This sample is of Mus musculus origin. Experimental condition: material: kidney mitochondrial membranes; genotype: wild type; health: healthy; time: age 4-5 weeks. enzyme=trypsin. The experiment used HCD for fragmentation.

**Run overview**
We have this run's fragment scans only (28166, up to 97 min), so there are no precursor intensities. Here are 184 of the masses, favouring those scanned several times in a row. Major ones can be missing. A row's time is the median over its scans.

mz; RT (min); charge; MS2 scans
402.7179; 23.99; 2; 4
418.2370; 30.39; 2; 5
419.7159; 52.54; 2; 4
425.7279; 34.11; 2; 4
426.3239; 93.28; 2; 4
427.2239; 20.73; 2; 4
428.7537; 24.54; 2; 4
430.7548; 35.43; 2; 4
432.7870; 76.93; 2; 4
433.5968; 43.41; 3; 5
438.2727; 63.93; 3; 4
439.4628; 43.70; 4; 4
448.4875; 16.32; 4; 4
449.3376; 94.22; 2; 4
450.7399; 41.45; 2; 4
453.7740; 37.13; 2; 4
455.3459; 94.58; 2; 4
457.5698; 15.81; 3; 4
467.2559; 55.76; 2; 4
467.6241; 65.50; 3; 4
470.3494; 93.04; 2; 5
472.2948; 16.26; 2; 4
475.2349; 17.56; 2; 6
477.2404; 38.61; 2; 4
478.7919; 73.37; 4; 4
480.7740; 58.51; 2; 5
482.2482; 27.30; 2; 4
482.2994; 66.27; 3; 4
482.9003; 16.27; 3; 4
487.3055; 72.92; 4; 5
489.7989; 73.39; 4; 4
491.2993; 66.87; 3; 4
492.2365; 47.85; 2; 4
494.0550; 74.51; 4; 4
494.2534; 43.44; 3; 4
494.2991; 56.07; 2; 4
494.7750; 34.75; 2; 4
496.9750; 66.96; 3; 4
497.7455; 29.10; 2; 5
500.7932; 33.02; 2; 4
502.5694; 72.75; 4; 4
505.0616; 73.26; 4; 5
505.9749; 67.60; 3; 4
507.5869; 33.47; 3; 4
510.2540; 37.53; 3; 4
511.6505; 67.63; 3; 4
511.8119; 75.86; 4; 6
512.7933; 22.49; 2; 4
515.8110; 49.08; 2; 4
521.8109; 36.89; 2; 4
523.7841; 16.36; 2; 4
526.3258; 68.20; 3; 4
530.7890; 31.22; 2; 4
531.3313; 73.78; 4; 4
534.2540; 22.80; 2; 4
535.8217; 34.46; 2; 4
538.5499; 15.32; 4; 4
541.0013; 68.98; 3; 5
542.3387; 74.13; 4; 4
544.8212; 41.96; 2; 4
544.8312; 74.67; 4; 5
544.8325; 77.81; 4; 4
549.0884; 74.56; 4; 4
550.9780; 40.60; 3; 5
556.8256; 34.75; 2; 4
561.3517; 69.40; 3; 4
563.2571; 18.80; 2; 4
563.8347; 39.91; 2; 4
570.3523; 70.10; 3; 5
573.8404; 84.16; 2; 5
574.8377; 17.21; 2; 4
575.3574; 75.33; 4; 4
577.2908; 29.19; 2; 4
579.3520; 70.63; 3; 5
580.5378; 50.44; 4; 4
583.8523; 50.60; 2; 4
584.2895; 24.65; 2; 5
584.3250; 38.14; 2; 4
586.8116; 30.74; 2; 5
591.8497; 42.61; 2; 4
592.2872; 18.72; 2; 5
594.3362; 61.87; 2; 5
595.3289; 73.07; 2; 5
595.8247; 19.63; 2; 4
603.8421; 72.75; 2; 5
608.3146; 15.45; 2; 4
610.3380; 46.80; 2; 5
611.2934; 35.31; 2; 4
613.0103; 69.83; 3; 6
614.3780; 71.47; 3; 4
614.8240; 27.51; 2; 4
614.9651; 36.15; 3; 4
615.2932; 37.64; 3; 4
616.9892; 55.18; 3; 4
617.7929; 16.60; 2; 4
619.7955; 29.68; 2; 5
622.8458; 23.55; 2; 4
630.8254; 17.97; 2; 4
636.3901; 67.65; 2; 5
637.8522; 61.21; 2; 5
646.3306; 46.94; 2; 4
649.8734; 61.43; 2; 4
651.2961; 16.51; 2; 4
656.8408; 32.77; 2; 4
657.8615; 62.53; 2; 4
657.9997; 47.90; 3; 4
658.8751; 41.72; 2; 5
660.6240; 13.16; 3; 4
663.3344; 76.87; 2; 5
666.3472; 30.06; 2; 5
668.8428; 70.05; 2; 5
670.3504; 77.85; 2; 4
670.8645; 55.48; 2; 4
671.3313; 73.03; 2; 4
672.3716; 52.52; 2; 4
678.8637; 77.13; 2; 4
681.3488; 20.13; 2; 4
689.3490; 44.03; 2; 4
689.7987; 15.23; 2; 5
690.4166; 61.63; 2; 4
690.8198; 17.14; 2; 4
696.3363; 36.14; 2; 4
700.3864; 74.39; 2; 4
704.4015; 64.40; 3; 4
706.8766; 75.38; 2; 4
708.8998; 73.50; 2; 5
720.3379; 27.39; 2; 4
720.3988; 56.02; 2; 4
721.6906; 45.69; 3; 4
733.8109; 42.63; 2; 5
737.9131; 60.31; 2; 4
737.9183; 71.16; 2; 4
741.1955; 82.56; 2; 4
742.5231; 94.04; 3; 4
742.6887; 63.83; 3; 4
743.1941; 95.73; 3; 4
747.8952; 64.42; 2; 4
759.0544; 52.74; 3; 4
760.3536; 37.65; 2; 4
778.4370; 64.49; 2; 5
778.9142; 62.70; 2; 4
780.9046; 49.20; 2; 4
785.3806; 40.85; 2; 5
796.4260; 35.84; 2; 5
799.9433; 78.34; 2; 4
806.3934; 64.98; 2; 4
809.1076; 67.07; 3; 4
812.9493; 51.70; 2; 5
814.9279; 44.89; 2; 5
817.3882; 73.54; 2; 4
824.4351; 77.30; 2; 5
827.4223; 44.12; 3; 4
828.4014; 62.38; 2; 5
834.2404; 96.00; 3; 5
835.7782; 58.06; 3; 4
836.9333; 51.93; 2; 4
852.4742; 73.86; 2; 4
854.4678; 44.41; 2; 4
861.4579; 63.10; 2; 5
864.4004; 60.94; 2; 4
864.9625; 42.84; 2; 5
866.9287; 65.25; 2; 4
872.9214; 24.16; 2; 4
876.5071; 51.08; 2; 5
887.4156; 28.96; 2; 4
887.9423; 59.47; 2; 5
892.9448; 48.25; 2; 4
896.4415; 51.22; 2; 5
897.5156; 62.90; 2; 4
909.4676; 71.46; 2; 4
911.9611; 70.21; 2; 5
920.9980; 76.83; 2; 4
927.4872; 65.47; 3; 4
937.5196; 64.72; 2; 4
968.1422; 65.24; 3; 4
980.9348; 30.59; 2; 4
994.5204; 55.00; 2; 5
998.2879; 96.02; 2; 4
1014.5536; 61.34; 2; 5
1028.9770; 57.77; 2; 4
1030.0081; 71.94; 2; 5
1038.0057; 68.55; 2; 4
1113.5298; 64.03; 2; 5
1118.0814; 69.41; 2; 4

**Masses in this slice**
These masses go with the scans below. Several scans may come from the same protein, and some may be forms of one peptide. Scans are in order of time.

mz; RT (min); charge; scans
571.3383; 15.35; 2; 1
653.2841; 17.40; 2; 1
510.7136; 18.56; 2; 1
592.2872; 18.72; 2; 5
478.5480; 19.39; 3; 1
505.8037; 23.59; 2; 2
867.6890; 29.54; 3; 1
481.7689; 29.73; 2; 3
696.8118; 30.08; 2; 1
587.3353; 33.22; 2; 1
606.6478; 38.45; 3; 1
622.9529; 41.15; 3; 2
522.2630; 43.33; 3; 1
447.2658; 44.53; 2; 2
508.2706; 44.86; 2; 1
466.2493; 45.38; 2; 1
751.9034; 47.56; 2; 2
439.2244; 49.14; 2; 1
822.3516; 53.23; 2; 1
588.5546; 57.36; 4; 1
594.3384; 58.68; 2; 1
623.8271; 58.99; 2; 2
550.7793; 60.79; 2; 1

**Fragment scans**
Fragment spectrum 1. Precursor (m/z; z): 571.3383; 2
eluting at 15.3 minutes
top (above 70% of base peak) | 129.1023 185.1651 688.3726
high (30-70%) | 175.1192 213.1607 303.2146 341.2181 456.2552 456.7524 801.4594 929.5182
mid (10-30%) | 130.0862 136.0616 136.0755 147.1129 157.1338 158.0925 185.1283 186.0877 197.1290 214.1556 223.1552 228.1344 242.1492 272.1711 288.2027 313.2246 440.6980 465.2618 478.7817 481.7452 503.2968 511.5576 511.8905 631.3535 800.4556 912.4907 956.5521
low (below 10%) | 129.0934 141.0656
Call: LVQLGQAEKR
P(correct): 99%
Annotated peaks: 185.17: a2; 688.37: y6; 801.46: y7; 175.12: y1; 456.75: y8-NH3^2; 929.52: y8; 341.22: b3; 303.21: y2; 456.26: y8-H2O^2; 213.16: b2; 242.15: int QL; 158.09: y1-NH3; 912.49: y8-NH3; 503.30: y4; 465.26: y8^2; 313.22: a3; 186.09: int GQ; 228.13: int VQ; 631.35: y5; 214.16: int QL-CO

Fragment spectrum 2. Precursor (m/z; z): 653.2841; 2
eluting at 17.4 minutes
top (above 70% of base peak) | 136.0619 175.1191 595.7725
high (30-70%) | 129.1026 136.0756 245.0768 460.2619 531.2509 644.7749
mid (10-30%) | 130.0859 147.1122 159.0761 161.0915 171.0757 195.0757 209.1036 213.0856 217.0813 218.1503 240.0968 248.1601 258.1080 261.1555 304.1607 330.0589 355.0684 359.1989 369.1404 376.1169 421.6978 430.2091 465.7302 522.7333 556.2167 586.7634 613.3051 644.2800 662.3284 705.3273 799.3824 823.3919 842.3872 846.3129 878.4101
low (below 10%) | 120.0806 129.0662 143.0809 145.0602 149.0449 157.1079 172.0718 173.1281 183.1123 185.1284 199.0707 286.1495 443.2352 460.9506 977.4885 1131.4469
Call: DEMAHFDRER
P(correct): 99%
Annotated peaks: 175.12: y1; 595.77: y9^2; 245.08: b2; 531.25: y8^2; 644.77: p-NH3^2; 460.26: y3; 705.33: y5-NH3; 376.12: b3; 217.08: a2; 842.39: y6-NH3; 304.16: y2; 465.73: y7^2; 586.76: y9-H2O^2; 644.28: p-H2O^2; 846.31: b7; 430.21: y6^2; 421.70: y6-NH3^2; 522.73: y8-NH3^2; 209.10: int AH; 1131.45: b9; 120.08: Imm-F; 443.24: y3-NH3; 286.15: y2-H2O; 157.11: y1-H2O

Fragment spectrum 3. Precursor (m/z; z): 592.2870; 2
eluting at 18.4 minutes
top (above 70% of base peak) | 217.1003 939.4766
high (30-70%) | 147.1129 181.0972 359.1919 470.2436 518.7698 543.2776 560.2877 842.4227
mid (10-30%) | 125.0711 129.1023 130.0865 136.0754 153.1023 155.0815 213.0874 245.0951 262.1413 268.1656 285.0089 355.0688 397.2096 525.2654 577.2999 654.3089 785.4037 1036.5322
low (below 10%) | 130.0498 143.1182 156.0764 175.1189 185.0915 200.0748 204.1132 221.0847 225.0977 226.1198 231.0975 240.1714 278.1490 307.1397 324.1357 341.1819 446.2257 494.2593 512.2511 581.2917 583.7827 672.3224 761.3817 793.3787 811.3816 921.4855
Call: M[Oxidation]PPGIEPSPDK
P(correct): 99%
Annotated peaks: 939.48: y9; 217.10: a2; 543.28: y5; 359.19: y3; 181.10: b2-CH4SO; 470.24: y9^2; 560.29: p-CH4SO^2; 842.42: y8; 518.77: y10^2; 147.11: y1; 129.10: y1-H2O; 397.21: int PGIE; 155.08: int PG; 130.09: y1-NH3; 245.10: b2; 654.31: y6-H2O; 525.27: y5-H2O; 785.40: y7; 213.09: int PD; 1036.53: y10; 577.30: b6-CH4SO; 268.17: int PGI; 262.14: y2; 341.18: y3-H2O; 494.26: int PPGIE; 761.38: b8-CH4SO; 672.32: y6; 581.29: int PGIEPS; 324.14: b3-H2O; 446.23: y4; 512.25: b5; 278.15: b3-CH4SO; 185.09: int PS

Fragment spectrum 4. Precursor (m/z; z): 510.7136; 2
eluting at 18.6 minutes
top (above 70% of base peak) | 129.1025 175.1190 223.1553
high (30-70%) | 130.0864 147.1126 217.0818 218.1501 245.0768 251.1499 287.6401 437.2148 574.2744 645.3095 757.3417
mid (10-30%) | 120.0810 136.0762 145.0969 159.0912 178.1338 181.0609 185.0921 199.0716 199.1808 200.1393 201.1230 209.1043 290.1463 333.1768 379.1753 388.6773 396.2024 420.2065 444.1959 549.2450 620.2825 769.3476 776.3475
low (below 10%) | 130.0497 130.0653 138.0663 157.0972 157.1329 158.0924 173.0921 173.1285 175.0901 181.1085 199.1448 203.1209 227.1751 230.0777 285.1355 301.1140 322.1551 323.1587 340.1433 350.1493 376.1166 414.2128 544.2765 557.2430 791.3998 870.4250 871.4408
Against scan 2, this peptide measures about 285.14 Da lighter. The peaks in common include that scan's b2, b3 and y1. Shifted by that mass, divided by the ion's charge: scan 2's y6^2 to 287.64 (y4^2 here), y7^2 to 323.16 (y5^2 here), y8^2 to 388.68 (y6^2 here).
Call: DEMAHFDR
P(correct): 99%
Annotated peaks: 175.12: y1; 245.08: b2; 217.08: a2; 574.27: y4; 287.64: y4^2; 437.21: y3; 645.31: y5; 776.35: y6; 120.08: Imm-F; 388.68: y6^2; 290.15: y2; 444.20: y7-H2O^2; 323.16: y5^2; 158.09: y1-NH3; 376.12: b3; 340.14: int MAH; 557.24: y4-NH3

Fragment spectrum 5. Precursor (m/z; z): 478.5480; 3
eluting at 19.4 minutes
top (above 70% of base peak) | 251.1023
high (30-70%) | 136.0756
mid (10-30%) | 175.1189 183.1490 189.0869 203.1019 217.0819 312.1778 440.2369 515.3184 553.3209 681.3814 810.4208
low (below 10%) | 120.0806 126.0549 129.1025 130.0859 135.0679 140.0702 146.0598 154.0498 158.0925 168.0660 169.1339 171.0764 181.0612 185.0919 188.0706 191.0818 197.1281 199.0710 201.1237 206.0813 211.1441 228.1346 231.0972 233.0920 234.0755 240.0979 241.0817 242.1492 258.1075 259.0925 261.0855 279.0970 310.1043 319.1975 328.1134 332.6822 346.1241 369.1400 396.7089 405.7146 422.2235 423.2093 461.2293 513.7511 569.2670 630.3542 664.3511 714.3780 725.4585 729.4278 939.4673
Call: DYESEEQLQHR
P(correct): 99%
Annotated peaks: 251.10: a2; 136.08: Imm-Y; 175.12: y1; 553.32: y4; 312.18: y2; 440.24: y3; 189.09: int ES-CO; 681.38: y5; 810.42: y6; 217.08: int ES; 279.10: b2; 199.07: int ES-H2O; 513.75: y8^2; 328.11: int ESE-H2O; 231.10: int EE-CO; 241.08: int EE-H2O; 396.71: y6-H2O^2; 261.09: b2-H2O; 569.27: y9-H2O^2; 240.10: int EQ-H2O; 423.21: y3-NH3; 461.23: y7-H2O^2; 258.11: int EQ; 332.68: y5-NH3^2; 242.15: int QL; 939.47: y7; 346.12: int ESE; 158.09: y1-NH3; 422.22: y3-H2O; 405.71: y6^2; 259.09: int EE; 664.35: y5-NH3

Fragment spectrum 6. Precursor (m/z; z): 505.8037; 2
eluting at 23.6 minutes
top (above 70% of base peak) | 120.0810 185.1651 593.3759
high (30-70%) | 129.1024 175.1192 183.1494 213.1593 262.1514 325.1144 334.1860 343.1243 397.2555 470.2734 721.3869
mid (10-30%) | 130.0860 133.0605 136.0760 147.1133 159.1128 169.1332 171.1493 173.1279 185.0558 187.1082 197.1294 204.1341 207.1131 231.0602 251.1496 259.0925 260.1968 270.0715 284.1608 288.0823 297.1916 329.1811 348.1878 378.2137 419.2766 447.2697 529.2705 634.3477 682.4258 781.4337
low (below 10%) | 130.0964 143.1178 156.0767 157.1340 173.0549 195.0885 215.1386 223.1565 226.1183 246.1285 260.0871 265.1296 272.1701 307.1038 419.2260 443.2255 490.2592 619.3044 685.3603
Call: LVLNKNPVN
P(correct): 70%
Annotated peaks: 185.17: a2; 213.16: b2; 682.43: b6; 133.06: y1; 329.18: y3; 685.36: y6; 443.23: y4

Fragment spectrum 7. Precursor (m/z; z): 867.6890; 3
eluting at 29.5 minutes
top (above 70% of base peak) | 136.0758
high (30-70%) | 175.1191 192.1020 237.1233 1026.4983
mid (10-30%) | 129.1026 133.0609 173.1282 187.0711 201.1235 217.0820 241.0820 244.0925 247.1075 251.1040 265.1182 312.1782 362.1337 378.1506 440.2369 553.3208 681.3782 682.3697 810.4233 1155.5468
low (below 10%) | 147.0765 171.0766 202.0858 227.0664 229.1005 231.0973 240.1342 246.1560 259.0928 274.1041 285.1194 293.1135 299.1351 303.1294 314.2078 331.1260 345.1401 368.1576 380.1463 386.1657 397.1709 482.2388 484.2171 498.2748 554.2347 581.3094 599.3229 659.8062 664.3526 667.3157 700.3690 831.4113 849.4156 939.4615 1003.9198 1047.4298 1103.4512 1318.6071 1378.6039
Relative to scan 5, the neutral mass is about 1167.42 Da heavier. Shared peaks include scan 5's y1, y2, y3, y4, y5, y6 and y7.
Call: YTDQSGEEEEDYESEEQLQHR
P(correct): 99%
Annotated peaks: 136.08: Imm-Y; 237.12: a2; 175.12: y1; 1026.50: y8; 312.18: y2; 265.12: b2; 440.24: y3; 810.42: y6; 553.32: y4; 681.38: y5; 1155.55: y9; 244.09: int DQ; 217.08: int TD; 241.08: int EE-H2O; 187.07: int GE; 362.13: b3-H2O; 247.11: b2-H2O; 1318.61: y10; 259.09: int EE; 345.14: int TDQ; 939.46: y7; 380.15: b3; 1003.92: y16^2; 664.35: y5-NH3; 1047.43: y17^2; 274.10: int SGE; 231.10: int EE-CO; 331.13: int DQS; 659.81: y10^2; 293.11: int YE

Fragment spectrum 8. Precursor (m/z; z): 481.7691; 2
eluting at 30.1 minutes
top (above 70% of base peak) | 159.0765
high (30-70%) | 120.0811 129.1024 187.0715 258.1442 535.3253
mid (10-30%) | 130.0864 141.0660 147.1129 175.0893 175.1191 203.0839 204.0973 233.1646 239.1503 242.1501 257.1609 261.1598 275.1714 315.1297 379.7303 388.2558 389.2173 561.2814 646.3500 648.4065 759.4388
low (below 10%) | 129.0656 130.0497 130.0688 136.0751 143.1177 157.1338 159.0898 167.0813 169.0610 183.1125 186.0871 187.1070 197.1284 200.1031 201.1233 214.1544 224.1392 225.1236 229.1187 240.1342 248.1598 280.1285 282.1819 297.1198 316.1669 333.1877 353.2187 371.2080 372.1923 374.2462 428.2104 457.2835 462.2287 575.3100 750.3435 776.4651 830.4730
Call: DAQLFIQK
P(correct): 99%
Annotated peaks: 159.08: a2; 120.08: Imm-F; 258.14: y2-NH3; 187.07: b2; 129.10: y1-H2O; 535.33: y4; 257.16: y2-H2O; 147.11: y1; 275.17: y2; 388.26: y3; 648.41: y5; 759.44: y6-NH3; 130.09: y1-NH3; 242.15: int QL; 233.16: int LF-CO; 315.13: b3; 261.16: int LF; 389.22: int QLF; 776.47: y6; 830.47: y7-NH3; 200.10: int AQ; 169.06: b2-H2O; 297.12: b3-H2O; 214.15: int QL-CO; 374.25: int LFI; 428.21: b4

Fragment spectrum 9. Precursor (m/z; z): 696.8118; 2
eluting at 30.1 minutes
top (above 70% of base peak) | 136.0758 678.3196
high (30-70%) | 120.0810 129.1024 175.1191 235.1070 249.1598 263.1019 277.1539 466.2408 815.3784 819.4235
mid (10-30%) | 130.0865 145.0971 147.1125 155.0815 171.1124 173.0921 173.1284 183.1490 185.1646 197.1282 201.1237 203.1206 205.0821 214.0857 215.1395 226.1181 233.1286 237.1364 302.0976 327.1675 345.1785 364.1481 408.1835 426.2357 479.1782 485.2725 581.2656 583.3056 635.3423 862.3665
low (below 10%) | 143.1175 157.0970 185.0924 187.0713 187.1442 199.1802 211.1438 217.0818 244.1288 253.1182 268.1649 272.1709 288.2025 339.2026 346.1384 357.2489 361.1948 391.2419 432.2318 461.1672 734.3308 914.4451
Call: N[Deamidated]FTDVHPDYGAR
P(correct): 99%
Annotated peaks: 678.32: y6; 136.08: Imm-Y; 466.24: y4; 235.11: a2; 175.12: y1; 120.08: Imm-F; 815.38: y7; 263.10: b2; 479.18: b4; 581.27: y5; 237.14: int VH; 364.15: b3; 461.17: b4-H2O; 914.45: y8; 346.14: b3-H2O; 217.08: int TD

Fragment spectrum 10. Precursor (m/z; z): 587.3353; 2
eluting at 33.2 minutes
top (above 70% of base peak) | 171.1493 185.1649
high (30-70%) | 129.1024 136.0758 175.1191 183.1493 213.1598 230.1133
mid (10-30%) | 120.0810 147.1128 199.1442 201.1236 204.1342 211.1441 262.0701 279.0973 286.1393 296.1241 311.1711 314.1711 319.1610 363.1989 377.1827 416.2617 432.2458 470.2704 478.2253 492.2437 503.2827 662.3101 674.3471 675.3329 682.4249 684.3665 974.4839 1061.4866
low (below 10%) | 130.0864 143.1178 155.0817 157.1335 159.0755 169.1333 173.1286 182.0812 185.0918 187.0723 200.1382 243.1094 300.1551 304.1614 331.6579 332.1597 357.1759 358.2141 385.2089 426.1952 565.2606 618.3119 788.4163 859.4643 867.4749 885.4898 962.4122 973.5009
Call: LVLNKNPVNY
P(correct): 60%
Annotated peaks: 185.16: a2; 213.16: b2; 136.08: Imm-Y; 682.42: b6; 296.12: y2; 279.10: y2-NH3; 311.17: int NPV; 470.27: int LNKN; 492.24: y4; 377.18: y3-H2O; 182.08: y1

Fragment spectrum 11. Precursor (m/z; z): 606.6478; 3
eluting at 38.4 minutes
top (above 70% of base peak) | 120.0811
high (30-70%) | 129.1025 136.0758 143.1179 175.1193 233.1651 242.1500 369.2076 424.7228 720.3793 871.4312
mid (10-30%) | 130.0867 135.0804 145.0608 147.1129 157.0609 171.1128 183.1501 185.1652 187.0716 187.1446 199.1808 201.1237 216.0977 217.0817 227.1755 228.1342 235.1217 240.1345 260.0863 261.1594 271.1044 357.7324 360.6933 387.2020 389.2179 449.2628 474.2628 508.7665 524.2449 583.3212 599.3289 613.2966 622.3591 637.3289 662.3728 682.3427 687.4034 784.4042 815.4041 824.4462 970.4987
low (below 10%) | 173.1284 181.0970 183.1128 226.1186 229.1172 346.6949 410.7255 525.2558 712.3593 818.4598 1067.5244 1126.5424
Call: RPESLHQVSFLFSDR
P(correct): 99%
Annotated peaks: 120.08: Imm-F; 424.72: b7^2; 175.12: y1; 871.43: y7; 720.38: b6; 583.32: b5; 360.69: b6^2; 970.50: y8; 524.24: y4; 637.33: y5; 784.40: y6; 508.77: b9-H2O^2

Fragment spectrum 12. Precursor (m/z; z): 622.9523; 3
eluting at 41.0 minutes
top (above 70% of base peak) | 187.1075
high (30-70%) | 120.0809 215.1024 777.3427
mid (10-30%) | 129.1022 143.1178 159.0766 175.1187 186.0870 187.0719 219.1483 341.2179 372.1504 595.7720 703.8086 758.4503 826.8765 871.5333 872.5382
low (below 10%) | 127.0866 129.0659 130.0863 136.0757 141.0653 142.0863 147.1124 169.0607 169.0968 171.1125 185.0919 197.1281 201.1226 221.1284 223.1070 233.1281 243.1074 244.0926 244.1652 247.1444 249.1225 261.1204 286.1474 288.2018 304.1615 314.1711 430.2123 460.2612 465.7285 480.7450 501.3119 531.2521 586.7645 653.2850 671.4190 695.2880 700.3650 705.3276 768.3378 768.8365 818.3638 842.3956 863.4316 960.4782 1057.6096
Relative to scan 2, this peptide measures about 561.28 Da heavier. Recurring here: scan 2's y1, y2, y3, y6^2, y7^2, y8^2 and y9^2.
Call: DVVFTDEMAHFDRER
P(correct): 99%
Annotated peaks: 187.11: a2; 215.10: b2; 777.34: y12^2; 120.08: Imm-F; 826.88: y13^2; 703.81: y11^2; 175.12: y1; 595.77: y9^2; 219.15: int VF-CO; 460.26: y3; 531.25: y8^2; 314.17: b3; 653.29: y10^2; 768.84: y12-NH3^2; 304.16: y2; 586.76: y9-H2O^2; 768.34: y12-H2O^2; 818.36: y13-NH3^2; 842.40: y6-NH3; 247.14: int VF; 705.33: y5-NH3; 249.12: int FT; 465.73: y7^2; 430.21: y6^2; 695.29: b12-H2O^2; 221.13: int FT-CO; 286.15: y2-H2O

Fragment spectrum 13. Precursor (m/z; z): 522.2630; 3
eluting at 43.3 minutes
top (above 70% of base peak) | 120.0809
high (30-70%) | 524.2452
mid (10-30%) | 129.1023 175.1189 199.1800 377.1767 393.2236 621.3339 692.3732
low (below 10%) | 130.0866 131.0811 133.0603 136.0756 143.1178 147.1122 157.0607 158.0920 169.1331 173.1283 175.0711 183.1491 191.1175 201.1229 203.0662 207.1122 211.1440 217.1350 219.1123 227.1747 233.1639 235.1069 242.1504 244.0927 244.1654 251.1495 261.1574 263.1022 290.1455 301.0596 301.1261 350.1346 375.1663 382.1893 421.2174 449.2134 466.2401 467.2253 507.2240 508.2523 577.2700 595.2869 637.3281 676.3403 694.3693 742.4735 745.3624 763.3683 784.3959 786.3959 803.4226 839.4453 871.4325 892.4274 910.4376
Compared with scan 11, the neutral mass is about 253.15 Da lighter. Shared peaks include scan 11's y1, y4, y5, y6 and y7. Shifted by that mass: that scan's b6 to 467.23 (b4 here).
Call: ESLHQVSFLFSDR
P(correct): 99%
Annotated peaks: 120.08: Imm-F; 524.25: y4; 175.12: y1; 377.18: y3; 637.33: y5; 235.11: int SF; 577.27: b5-H2O; 203.07: int SD; 233.16: int FL-CO; 763.37: b7-H2O; 350.13: int FSD; 449.21: b4-H2O; 784.40: y6; 676.34: b6-H2O; 207.11: int SF-CO; 175.07: int SD-CO; 158.09: y1-NH3; 910.44: b8-H2O; 595.29: b5; 467.23: b4; 466.24: int SLHQ; 201.12: int SL; 871.43: y7; 261.16: int FL; 173.13: int SL-CO; 251.15: int LH; 290.15: y2; 382.19: b7-H2O^2; 507.22: y4-NH3

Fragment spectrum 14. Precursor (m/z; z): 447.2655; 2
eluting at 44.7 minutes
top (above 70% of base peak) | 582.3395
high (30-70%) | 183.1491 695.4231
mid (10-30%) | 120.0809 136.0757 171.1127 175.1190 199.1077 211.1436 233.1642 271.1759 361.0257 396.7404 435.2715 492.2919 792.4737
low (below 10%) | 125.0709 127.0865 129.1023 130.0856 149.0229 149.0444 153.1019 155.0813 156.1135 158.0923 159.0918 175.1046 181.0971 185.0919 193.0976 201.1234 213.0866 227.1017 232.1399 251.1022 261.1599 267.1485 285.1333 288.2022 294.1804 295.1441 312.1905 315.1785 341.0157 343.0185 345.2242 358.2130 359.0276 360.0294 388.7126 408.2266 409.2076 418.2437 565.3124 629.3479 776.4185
Call: TPIFFIR
P(correct): 99%
Annotated peaks: 582.34: y4; 183.15: int PI-CO; 695.42: y5; 175.12: y1; 171.11: a2; 435.27: y3; 120.08: Imm-F; 199.11: b2; 211.14: int PI; 792.47: y6; 233.16: int IF-CO; 271.18: y2-NH3; 396.74: y6^2; 261.16: int IF; 295.14: int FF; 288.20: y2; 294.18: b3-H2O; 418.24: y3-NH3; 408.23: int IFF; 312.19: b3; 158.09: y1-NH3; 565.31: y4-NH3; 267.15: int FF-CO; 358.21: int PIF; 181.10: b2-H2O

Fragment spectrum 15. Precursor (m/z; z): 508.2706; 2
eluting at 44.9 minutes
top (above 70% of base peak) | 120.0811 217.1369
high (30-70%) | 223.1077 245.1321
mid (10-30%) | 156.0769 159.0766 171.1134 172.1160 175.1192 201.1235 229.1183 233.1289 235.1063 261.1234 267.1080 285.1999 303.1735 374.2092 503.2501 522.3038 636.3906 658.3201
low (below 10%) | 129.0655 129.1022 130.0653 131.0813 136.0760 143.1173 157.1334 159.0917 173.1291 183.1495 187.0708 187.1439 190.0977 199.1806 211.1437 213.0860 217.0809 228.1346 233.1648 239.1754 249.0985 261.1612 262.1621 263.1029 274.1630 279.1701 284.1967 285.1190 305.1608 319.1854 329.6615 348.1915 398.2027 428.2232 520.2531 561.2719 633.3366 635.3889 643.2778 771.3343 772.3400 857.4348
Call: MLIPYIEH
P(correct): 90%
Annotated peaks: 217.14: a2; 245.13: b2; 156.08: y1; 658.32: y5; 267.11: y2-H2O; 374.21: int IPY; 503.25: int PYIE; 285.12: y2; 136.08: Imm-Y; 398.20: y3; 329.66: y5^2; 561.27: y4

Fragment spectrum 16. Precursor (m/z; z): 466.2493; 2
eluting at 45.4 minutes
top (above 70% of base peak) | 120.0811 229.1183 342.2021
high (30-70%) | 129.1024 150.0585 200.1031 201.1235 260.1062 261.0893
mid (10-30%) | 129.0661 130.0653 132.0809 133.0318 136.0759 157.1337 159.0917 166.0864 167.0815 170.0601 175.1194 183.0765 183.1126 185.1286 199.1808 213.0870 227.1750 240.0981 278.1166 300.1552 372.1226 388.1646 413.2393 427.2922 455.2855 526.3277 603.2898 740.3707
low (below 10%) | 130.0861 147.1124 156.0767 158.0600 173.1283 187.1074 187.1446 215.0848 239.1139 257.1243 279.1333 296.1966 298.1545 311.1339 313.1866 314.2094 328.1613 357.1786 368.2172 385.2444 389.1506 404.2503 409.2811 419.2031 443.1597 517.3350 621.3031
Call: LDLIAQQM
P(correct): 99%
Annotated peaks: 342.20: b3; 229.12: b2; 260.11: y2-H2O; 150.06: y1; 261.09: y2-NH3; 201.12: a2; 278.12: y2; 413.24: int DLIA; 455.29: b4; 427.29: a4; 526.33: b5; 388.16: y3-H2O; 314.21: a3; 328.16: int AQQ; 389.15: y3-NH3; 313.19: int IAQ

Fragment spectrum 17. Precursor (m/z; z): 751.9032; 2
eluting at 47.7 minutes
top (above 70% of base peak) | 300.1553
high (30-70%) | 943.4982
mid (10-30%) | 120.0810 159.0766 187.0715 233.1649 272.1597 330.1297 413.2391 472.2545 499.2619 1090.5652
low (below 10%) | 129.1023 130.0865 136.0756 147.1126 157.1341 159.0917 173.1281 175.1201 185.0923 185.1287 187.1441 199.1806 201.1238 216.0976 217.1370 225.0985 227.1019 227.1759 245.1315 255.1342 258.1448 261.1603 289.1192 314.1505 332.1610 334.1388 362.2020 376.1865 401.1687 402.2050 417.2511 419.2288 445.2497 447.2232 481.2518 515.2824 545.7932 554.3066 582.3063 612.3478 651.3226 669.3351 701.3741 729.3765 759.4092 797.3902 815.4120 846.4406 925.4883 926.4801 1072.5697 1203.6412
Call: DAILFPSFIHSQK
P(correct): 50%
Other candidates: DALLFPSFIHSQK [50%]
Leucine and isoleucine cannot be told apart here.
Annotated peaks for the leading candidate: 300.16: b3; 943.50: y8; 187.07: b2; 499.26: y4; 413.24: b4; 120.08: Imm-F; 272.16: a3; 1090.57: y9; 472.25: y8^2; 159.08: a2; 233.16: int LF-CO; 582.31: int PSFIH; 129.10: y1-H2O; 1203.64: y10; 362.20: y3; 481.25: y4-H2O; 846.44: y7; 925.49: y8-H2O; 199.18: int IL-CO; 612.35: y5; 227.18: int IL; 332.16: int FPS; 147.11: y1; 225.10: int HS; 926.48: y8-NH3; 261.16: int LF; 759.41: y6; 669.34: int PSFIHS; 185.13: int AI; 314.15: int FPS-H2O; 258.14: y2-NH3; 157.13: int AI-CO; 130.09: y1-NH3; 216.10: int SQ; 1072.57: y9-H2O; 545.79: y9^2; 185.09: int PS

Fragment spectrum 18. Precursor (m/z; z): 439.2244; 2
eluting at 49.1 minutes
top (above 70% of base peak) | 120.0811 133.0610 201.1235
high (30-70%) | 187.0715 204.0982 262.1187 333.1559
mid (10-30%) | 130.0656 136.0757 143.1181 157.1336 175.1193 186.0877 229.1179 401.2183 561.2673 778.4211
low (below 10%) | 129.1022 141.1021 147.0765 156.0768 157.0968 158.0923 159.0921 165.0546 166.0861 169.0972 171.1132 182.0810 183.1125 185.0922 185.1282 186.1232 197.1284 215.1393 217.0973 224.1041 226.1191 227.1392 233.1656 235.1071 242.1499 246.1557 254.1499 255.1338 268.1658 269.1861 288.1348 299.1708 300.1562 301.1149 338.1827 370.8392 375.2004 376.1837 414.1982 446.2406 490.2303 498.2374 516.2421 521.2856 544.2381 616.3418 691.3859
Call: DLFNAIAN
P(correct): 99%
Annotated peaks: 133.06: y1; 120.08: Imm-F; 201.12: a2; 187.07: y2-NH3; 333.16: int FNA; 262.12: int FN; 204.10: y2; 561.27: b5; 229.12: b2; 186.09: y2-H2O; 157.13: int AI-CO; 299.17: y3-H2O; 185.13: int AI; 375.20: int LFN; 446.24: int LFNA; 544.24: b5-NH3; 376.18: b3; 490.23: b4; 300.16: y3-NH3

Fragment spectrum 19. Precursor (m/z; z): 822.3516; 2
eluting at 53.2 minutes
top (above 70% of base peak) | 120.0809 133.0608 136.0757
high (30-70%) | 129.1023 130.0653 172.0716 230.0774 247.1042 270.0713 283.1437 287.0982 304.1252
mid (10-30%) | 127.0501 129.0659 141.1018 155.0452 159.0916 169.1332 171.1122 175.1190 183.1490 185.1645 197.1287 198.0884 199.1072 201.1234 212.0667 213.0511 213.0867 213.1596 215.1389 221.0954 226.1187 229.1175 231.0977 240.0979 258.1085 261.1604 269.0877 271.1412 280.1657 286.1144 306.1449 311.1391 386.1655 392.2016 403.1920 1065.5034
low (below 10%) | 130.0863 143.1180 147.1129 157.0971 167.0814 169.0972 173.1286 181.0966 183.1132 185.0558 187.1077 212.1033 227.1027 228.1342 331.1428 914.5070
Call: FYTEDGNWDLVGNN
P(correct): 90%
Annotated peaks: 133.06: y1; 120.08: Imm-F; 136.08: Imm-Y; 287.10: y3-NH3; 283.14: a2; 304.13: y3; 247.10: y2; 230.08: y2-NH3; 159.09: Imm-W; 403.19: y4; 311.14: b2; 286.11: y3-H2O; 386.17: y4-NH3; 271.14: int VGN

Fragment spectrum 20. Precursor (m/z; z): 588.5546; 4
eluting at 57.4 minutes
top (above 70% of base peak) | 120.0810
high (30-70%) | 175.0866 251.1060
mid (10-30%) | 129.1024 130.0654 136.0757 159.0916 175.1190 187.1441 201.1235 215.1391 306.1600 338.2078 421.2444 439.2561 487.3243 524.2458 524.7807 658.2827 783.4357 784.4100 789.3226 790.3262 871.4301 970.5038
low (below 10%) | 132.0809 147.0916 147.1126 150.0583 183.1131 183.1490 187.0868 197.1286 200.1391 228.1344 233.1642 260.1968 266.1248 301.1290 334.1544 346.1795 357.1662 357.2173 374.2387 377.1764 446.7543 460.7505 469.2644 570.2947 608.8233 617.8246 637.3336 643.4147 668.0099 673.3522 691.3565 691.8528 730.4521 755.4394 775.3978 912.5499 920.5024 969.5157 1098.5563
Against scan 11, the neutral mass is about 533.27 Da heavier. The peaks in common include scan 11's y1, y4, y5, y7 and y8. Moved by the same mass, divided by the ion's charge: that scan's b7^2 to 691.36 (b11^2 here).
Call: FWSLRPESLHQVSFLFSDR
P(correct): 99%
Annotated peaks: 120.08: Imm-F; 871.43: y7; 175.12: y1; 524.25: y4; 306.16: a2; 970.50: y8; 159.09: Imm-W; 377.18: y3; 637.33: y5; 691.85: b11^2+i; 1098.56: y9; 775.40: b13-H2O^2; 691.36: b11^2; 334.15: b2; 673.35: y17^3

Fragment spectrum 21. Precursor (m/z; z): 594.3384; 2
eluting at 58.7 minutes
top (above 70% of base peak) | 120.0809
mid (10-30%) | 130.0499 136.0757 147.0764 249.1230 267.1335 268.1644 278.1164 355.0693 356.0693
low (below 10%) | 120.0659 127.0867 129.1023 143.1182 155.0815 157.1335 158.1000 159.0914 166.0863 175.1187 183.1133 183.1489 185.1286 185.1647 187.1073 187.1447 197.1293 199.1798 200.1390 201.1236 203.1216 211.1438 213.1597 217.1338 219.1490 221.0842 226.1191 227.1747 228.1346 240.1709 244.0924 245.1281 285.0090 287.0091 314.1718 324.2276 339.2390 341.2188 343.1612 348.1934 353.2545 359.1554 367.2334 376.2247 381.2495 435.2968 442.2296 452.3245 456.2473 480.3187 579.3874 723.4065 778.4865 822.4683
Call: GPLLVQDVVFT
P(correct): 99%
Annotated peaks: 120.08: Imm-F; 267.13: y2; 249.12: y2-H2O; 268.16: b3; 120.07: y1; 155.08: b2; 343.16: int VQD; 381.25: b4; 183.15: int PL-CO; 211.14: int PL; 324.23: int PLL; 127.09: a2; 480.32: b5; 200.14: int VQ-CO; 185.16: int LV-CO; 213.16: int LV; 353.25: a4; 199.18: int LL-CO; 244.09: int QD; 822.47: b8; 723.41: b7; 442.23: int VQDV; 452.32: a5; 314.17: int DVV; 228.13: int VQ; 240.17: a3; 227.17: int LL; 348.19: y3-H2O; 456.25: int LVQD; 341.22: int LVQ

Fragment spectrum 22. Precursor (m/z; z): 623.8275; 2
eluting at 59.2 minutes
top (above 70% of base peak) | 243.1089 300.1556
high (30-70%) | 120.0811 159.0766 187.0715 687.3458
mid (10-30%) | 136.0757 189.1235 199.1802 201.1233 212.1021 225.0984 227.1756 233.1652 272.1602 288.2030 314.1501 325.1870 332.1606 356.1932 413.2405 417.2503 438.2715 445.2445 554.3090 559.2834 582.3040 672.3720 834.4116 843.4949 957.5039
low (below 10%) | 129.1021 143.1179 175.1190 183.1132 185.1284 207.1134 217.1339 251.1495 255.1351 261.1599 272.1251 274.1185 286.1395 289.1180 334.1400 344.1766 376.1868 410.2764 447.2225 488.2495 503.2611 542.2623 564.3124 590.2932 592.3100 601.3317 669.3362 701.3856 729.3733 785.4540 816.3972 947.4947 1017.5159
Call: DAILFPSFIHS
P(correct): 50%
Other candidates: DALLFPSFIHS [50%]
Leucine and isoleucine cannot be told apart here.
Annotated peaks for the leading candidate: 300.16: b3; 243.11: y2; 120.08: Imm-F; 687.35: y6; 187.07: b2; 159.08: a2; 225.10: y2-H2O; 332.16: int FPS; 834.41: y7; 314.15: int FPS-H2O; 199.18: int IL-CO; 272.16: a3; 582.30: int PSFIH; 233.17: int LF-CO; 413.24: b4; 356.19: y3; 445.24: int LFPS; 227.18: int IL; 947.49: y8; 251.15: int IH; 669.34: y6-H2O; 344.18: y6^2; 503.26: y4; 261.16: int LF; 185.13: int AI; 816.40: y7-H2O; 590.29: y5

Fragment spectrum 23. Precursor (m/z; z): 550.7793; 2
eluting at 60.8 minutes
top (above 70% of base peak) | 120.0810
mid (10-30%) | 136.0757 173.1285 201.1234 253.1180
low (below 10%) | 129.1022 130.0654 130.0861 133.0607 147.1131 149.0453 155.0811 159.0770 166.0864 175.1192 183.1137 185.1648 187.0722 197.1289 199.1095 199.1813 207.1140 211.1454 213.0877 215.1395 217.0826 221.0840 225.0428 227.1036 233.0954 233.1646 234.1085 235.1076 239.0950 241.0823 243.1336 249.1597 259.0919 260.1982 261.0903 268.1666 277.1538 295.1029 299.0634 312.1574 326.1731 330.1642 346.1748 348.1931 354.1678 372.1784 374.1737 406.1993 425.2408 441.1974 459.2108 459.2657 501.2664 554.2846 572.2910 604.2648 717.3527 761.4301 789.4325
Call: SLEEIYLFS
P(correct): 98%
Annotated peaks: 120.08: Imm-F; 173.13: a2; 136.08: Imm-Y; 253.12: y2; 201.12: b2; 235.11: y2-H2O; 259.09: int EE; 372.18: int LEE; 459.21: b4; 277.15: int IY; 249.16: int IY-CO; 243.13: int LE; 441.20: b4-H2O; 330.16: b3; 554.28: b5-H2O; 572.29: b5; 215.14: int LE-CO; 406.20: int EIY; 312.16: b3-H2O; 354.17: int LEE-H2O; 241.08: int EE-H2O; 717.35: b6-H2O; 348.19: y3-H2O; 183.11: b2-H2O

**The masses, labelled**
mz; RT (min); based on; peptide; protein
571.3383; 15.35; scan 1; LVQLGQAEKR; Coq9
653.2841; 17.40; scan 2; DEMAHFDRER; Cat
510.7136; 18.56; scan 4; DEMAHFDR; Cat
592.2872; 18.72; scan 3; M[Oxidation]PPGIEPSPDK; Cat
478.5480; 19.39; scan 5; DYESEEQLQHR; Coq9
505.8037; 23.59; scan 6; LVLNKNPVN (uncertain); Cat, if the peptide is right
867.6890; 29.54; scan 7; YTDQSGEEEEDYESEEQLQHR; Coq9
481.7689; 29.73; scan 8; DAQLFIQK; Cat
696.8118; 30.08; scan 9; N[Deamidated]FTDVHPDYGAR; Cat
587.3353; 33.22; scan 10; LVLNKNPVNY (uncertain); Cat, if the peptide is right
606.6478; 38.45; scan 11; RPESLHQVSFLFSDR; Cat
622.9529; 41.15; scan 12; DVVFTDEMAHFDRER; Cat
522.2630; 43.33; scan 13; ESLHQVSFLFSDR; Cat
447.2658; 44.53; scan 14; TPIFFIR; Cat
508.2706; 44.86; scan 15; MLIPYIEH; Coq9
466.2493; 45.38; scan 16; LDLIAQQM; Atp6v1e1
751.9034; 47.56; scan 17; DAILFPSFIHSQK (I or L uncertain); Cat
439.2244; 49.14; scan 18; DLFNAIAN; Cat
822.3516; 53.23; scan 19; FYTEDGNWDLVGNN; Cat
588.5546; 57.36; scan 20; FWSLRPESLHQVSFLFSDR; Cat
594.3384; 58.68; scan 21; GPLLVQDVVFT; Cat
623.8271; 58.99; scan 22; DAILFPSFIHS (I or L uncertain); Cat
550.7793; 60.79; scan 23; SLEEIYLFS; Rps2

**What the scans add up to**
- Scans 1, 5, 7 and 15: 4 peptides of Ubiquinone biosynthesis protein COQ9, mitochondrial (Coq9, Q8K1Z0). These scans cover residues 77-97, 162-171 and 187-194 of its 313 residues.
- Scans 2, 3, 4, 8, 9, 11, 12, 13, 14, 17, 18, 19, 20, 21 and 22: 15 peptides of Catalase (Cat, P24270). These scans cover residues 48-68, 136-169, 185-203, 264-271, 339-349, 469-476 and 481-492 of its 527 residues. Scans 6 and 10 may belong here too.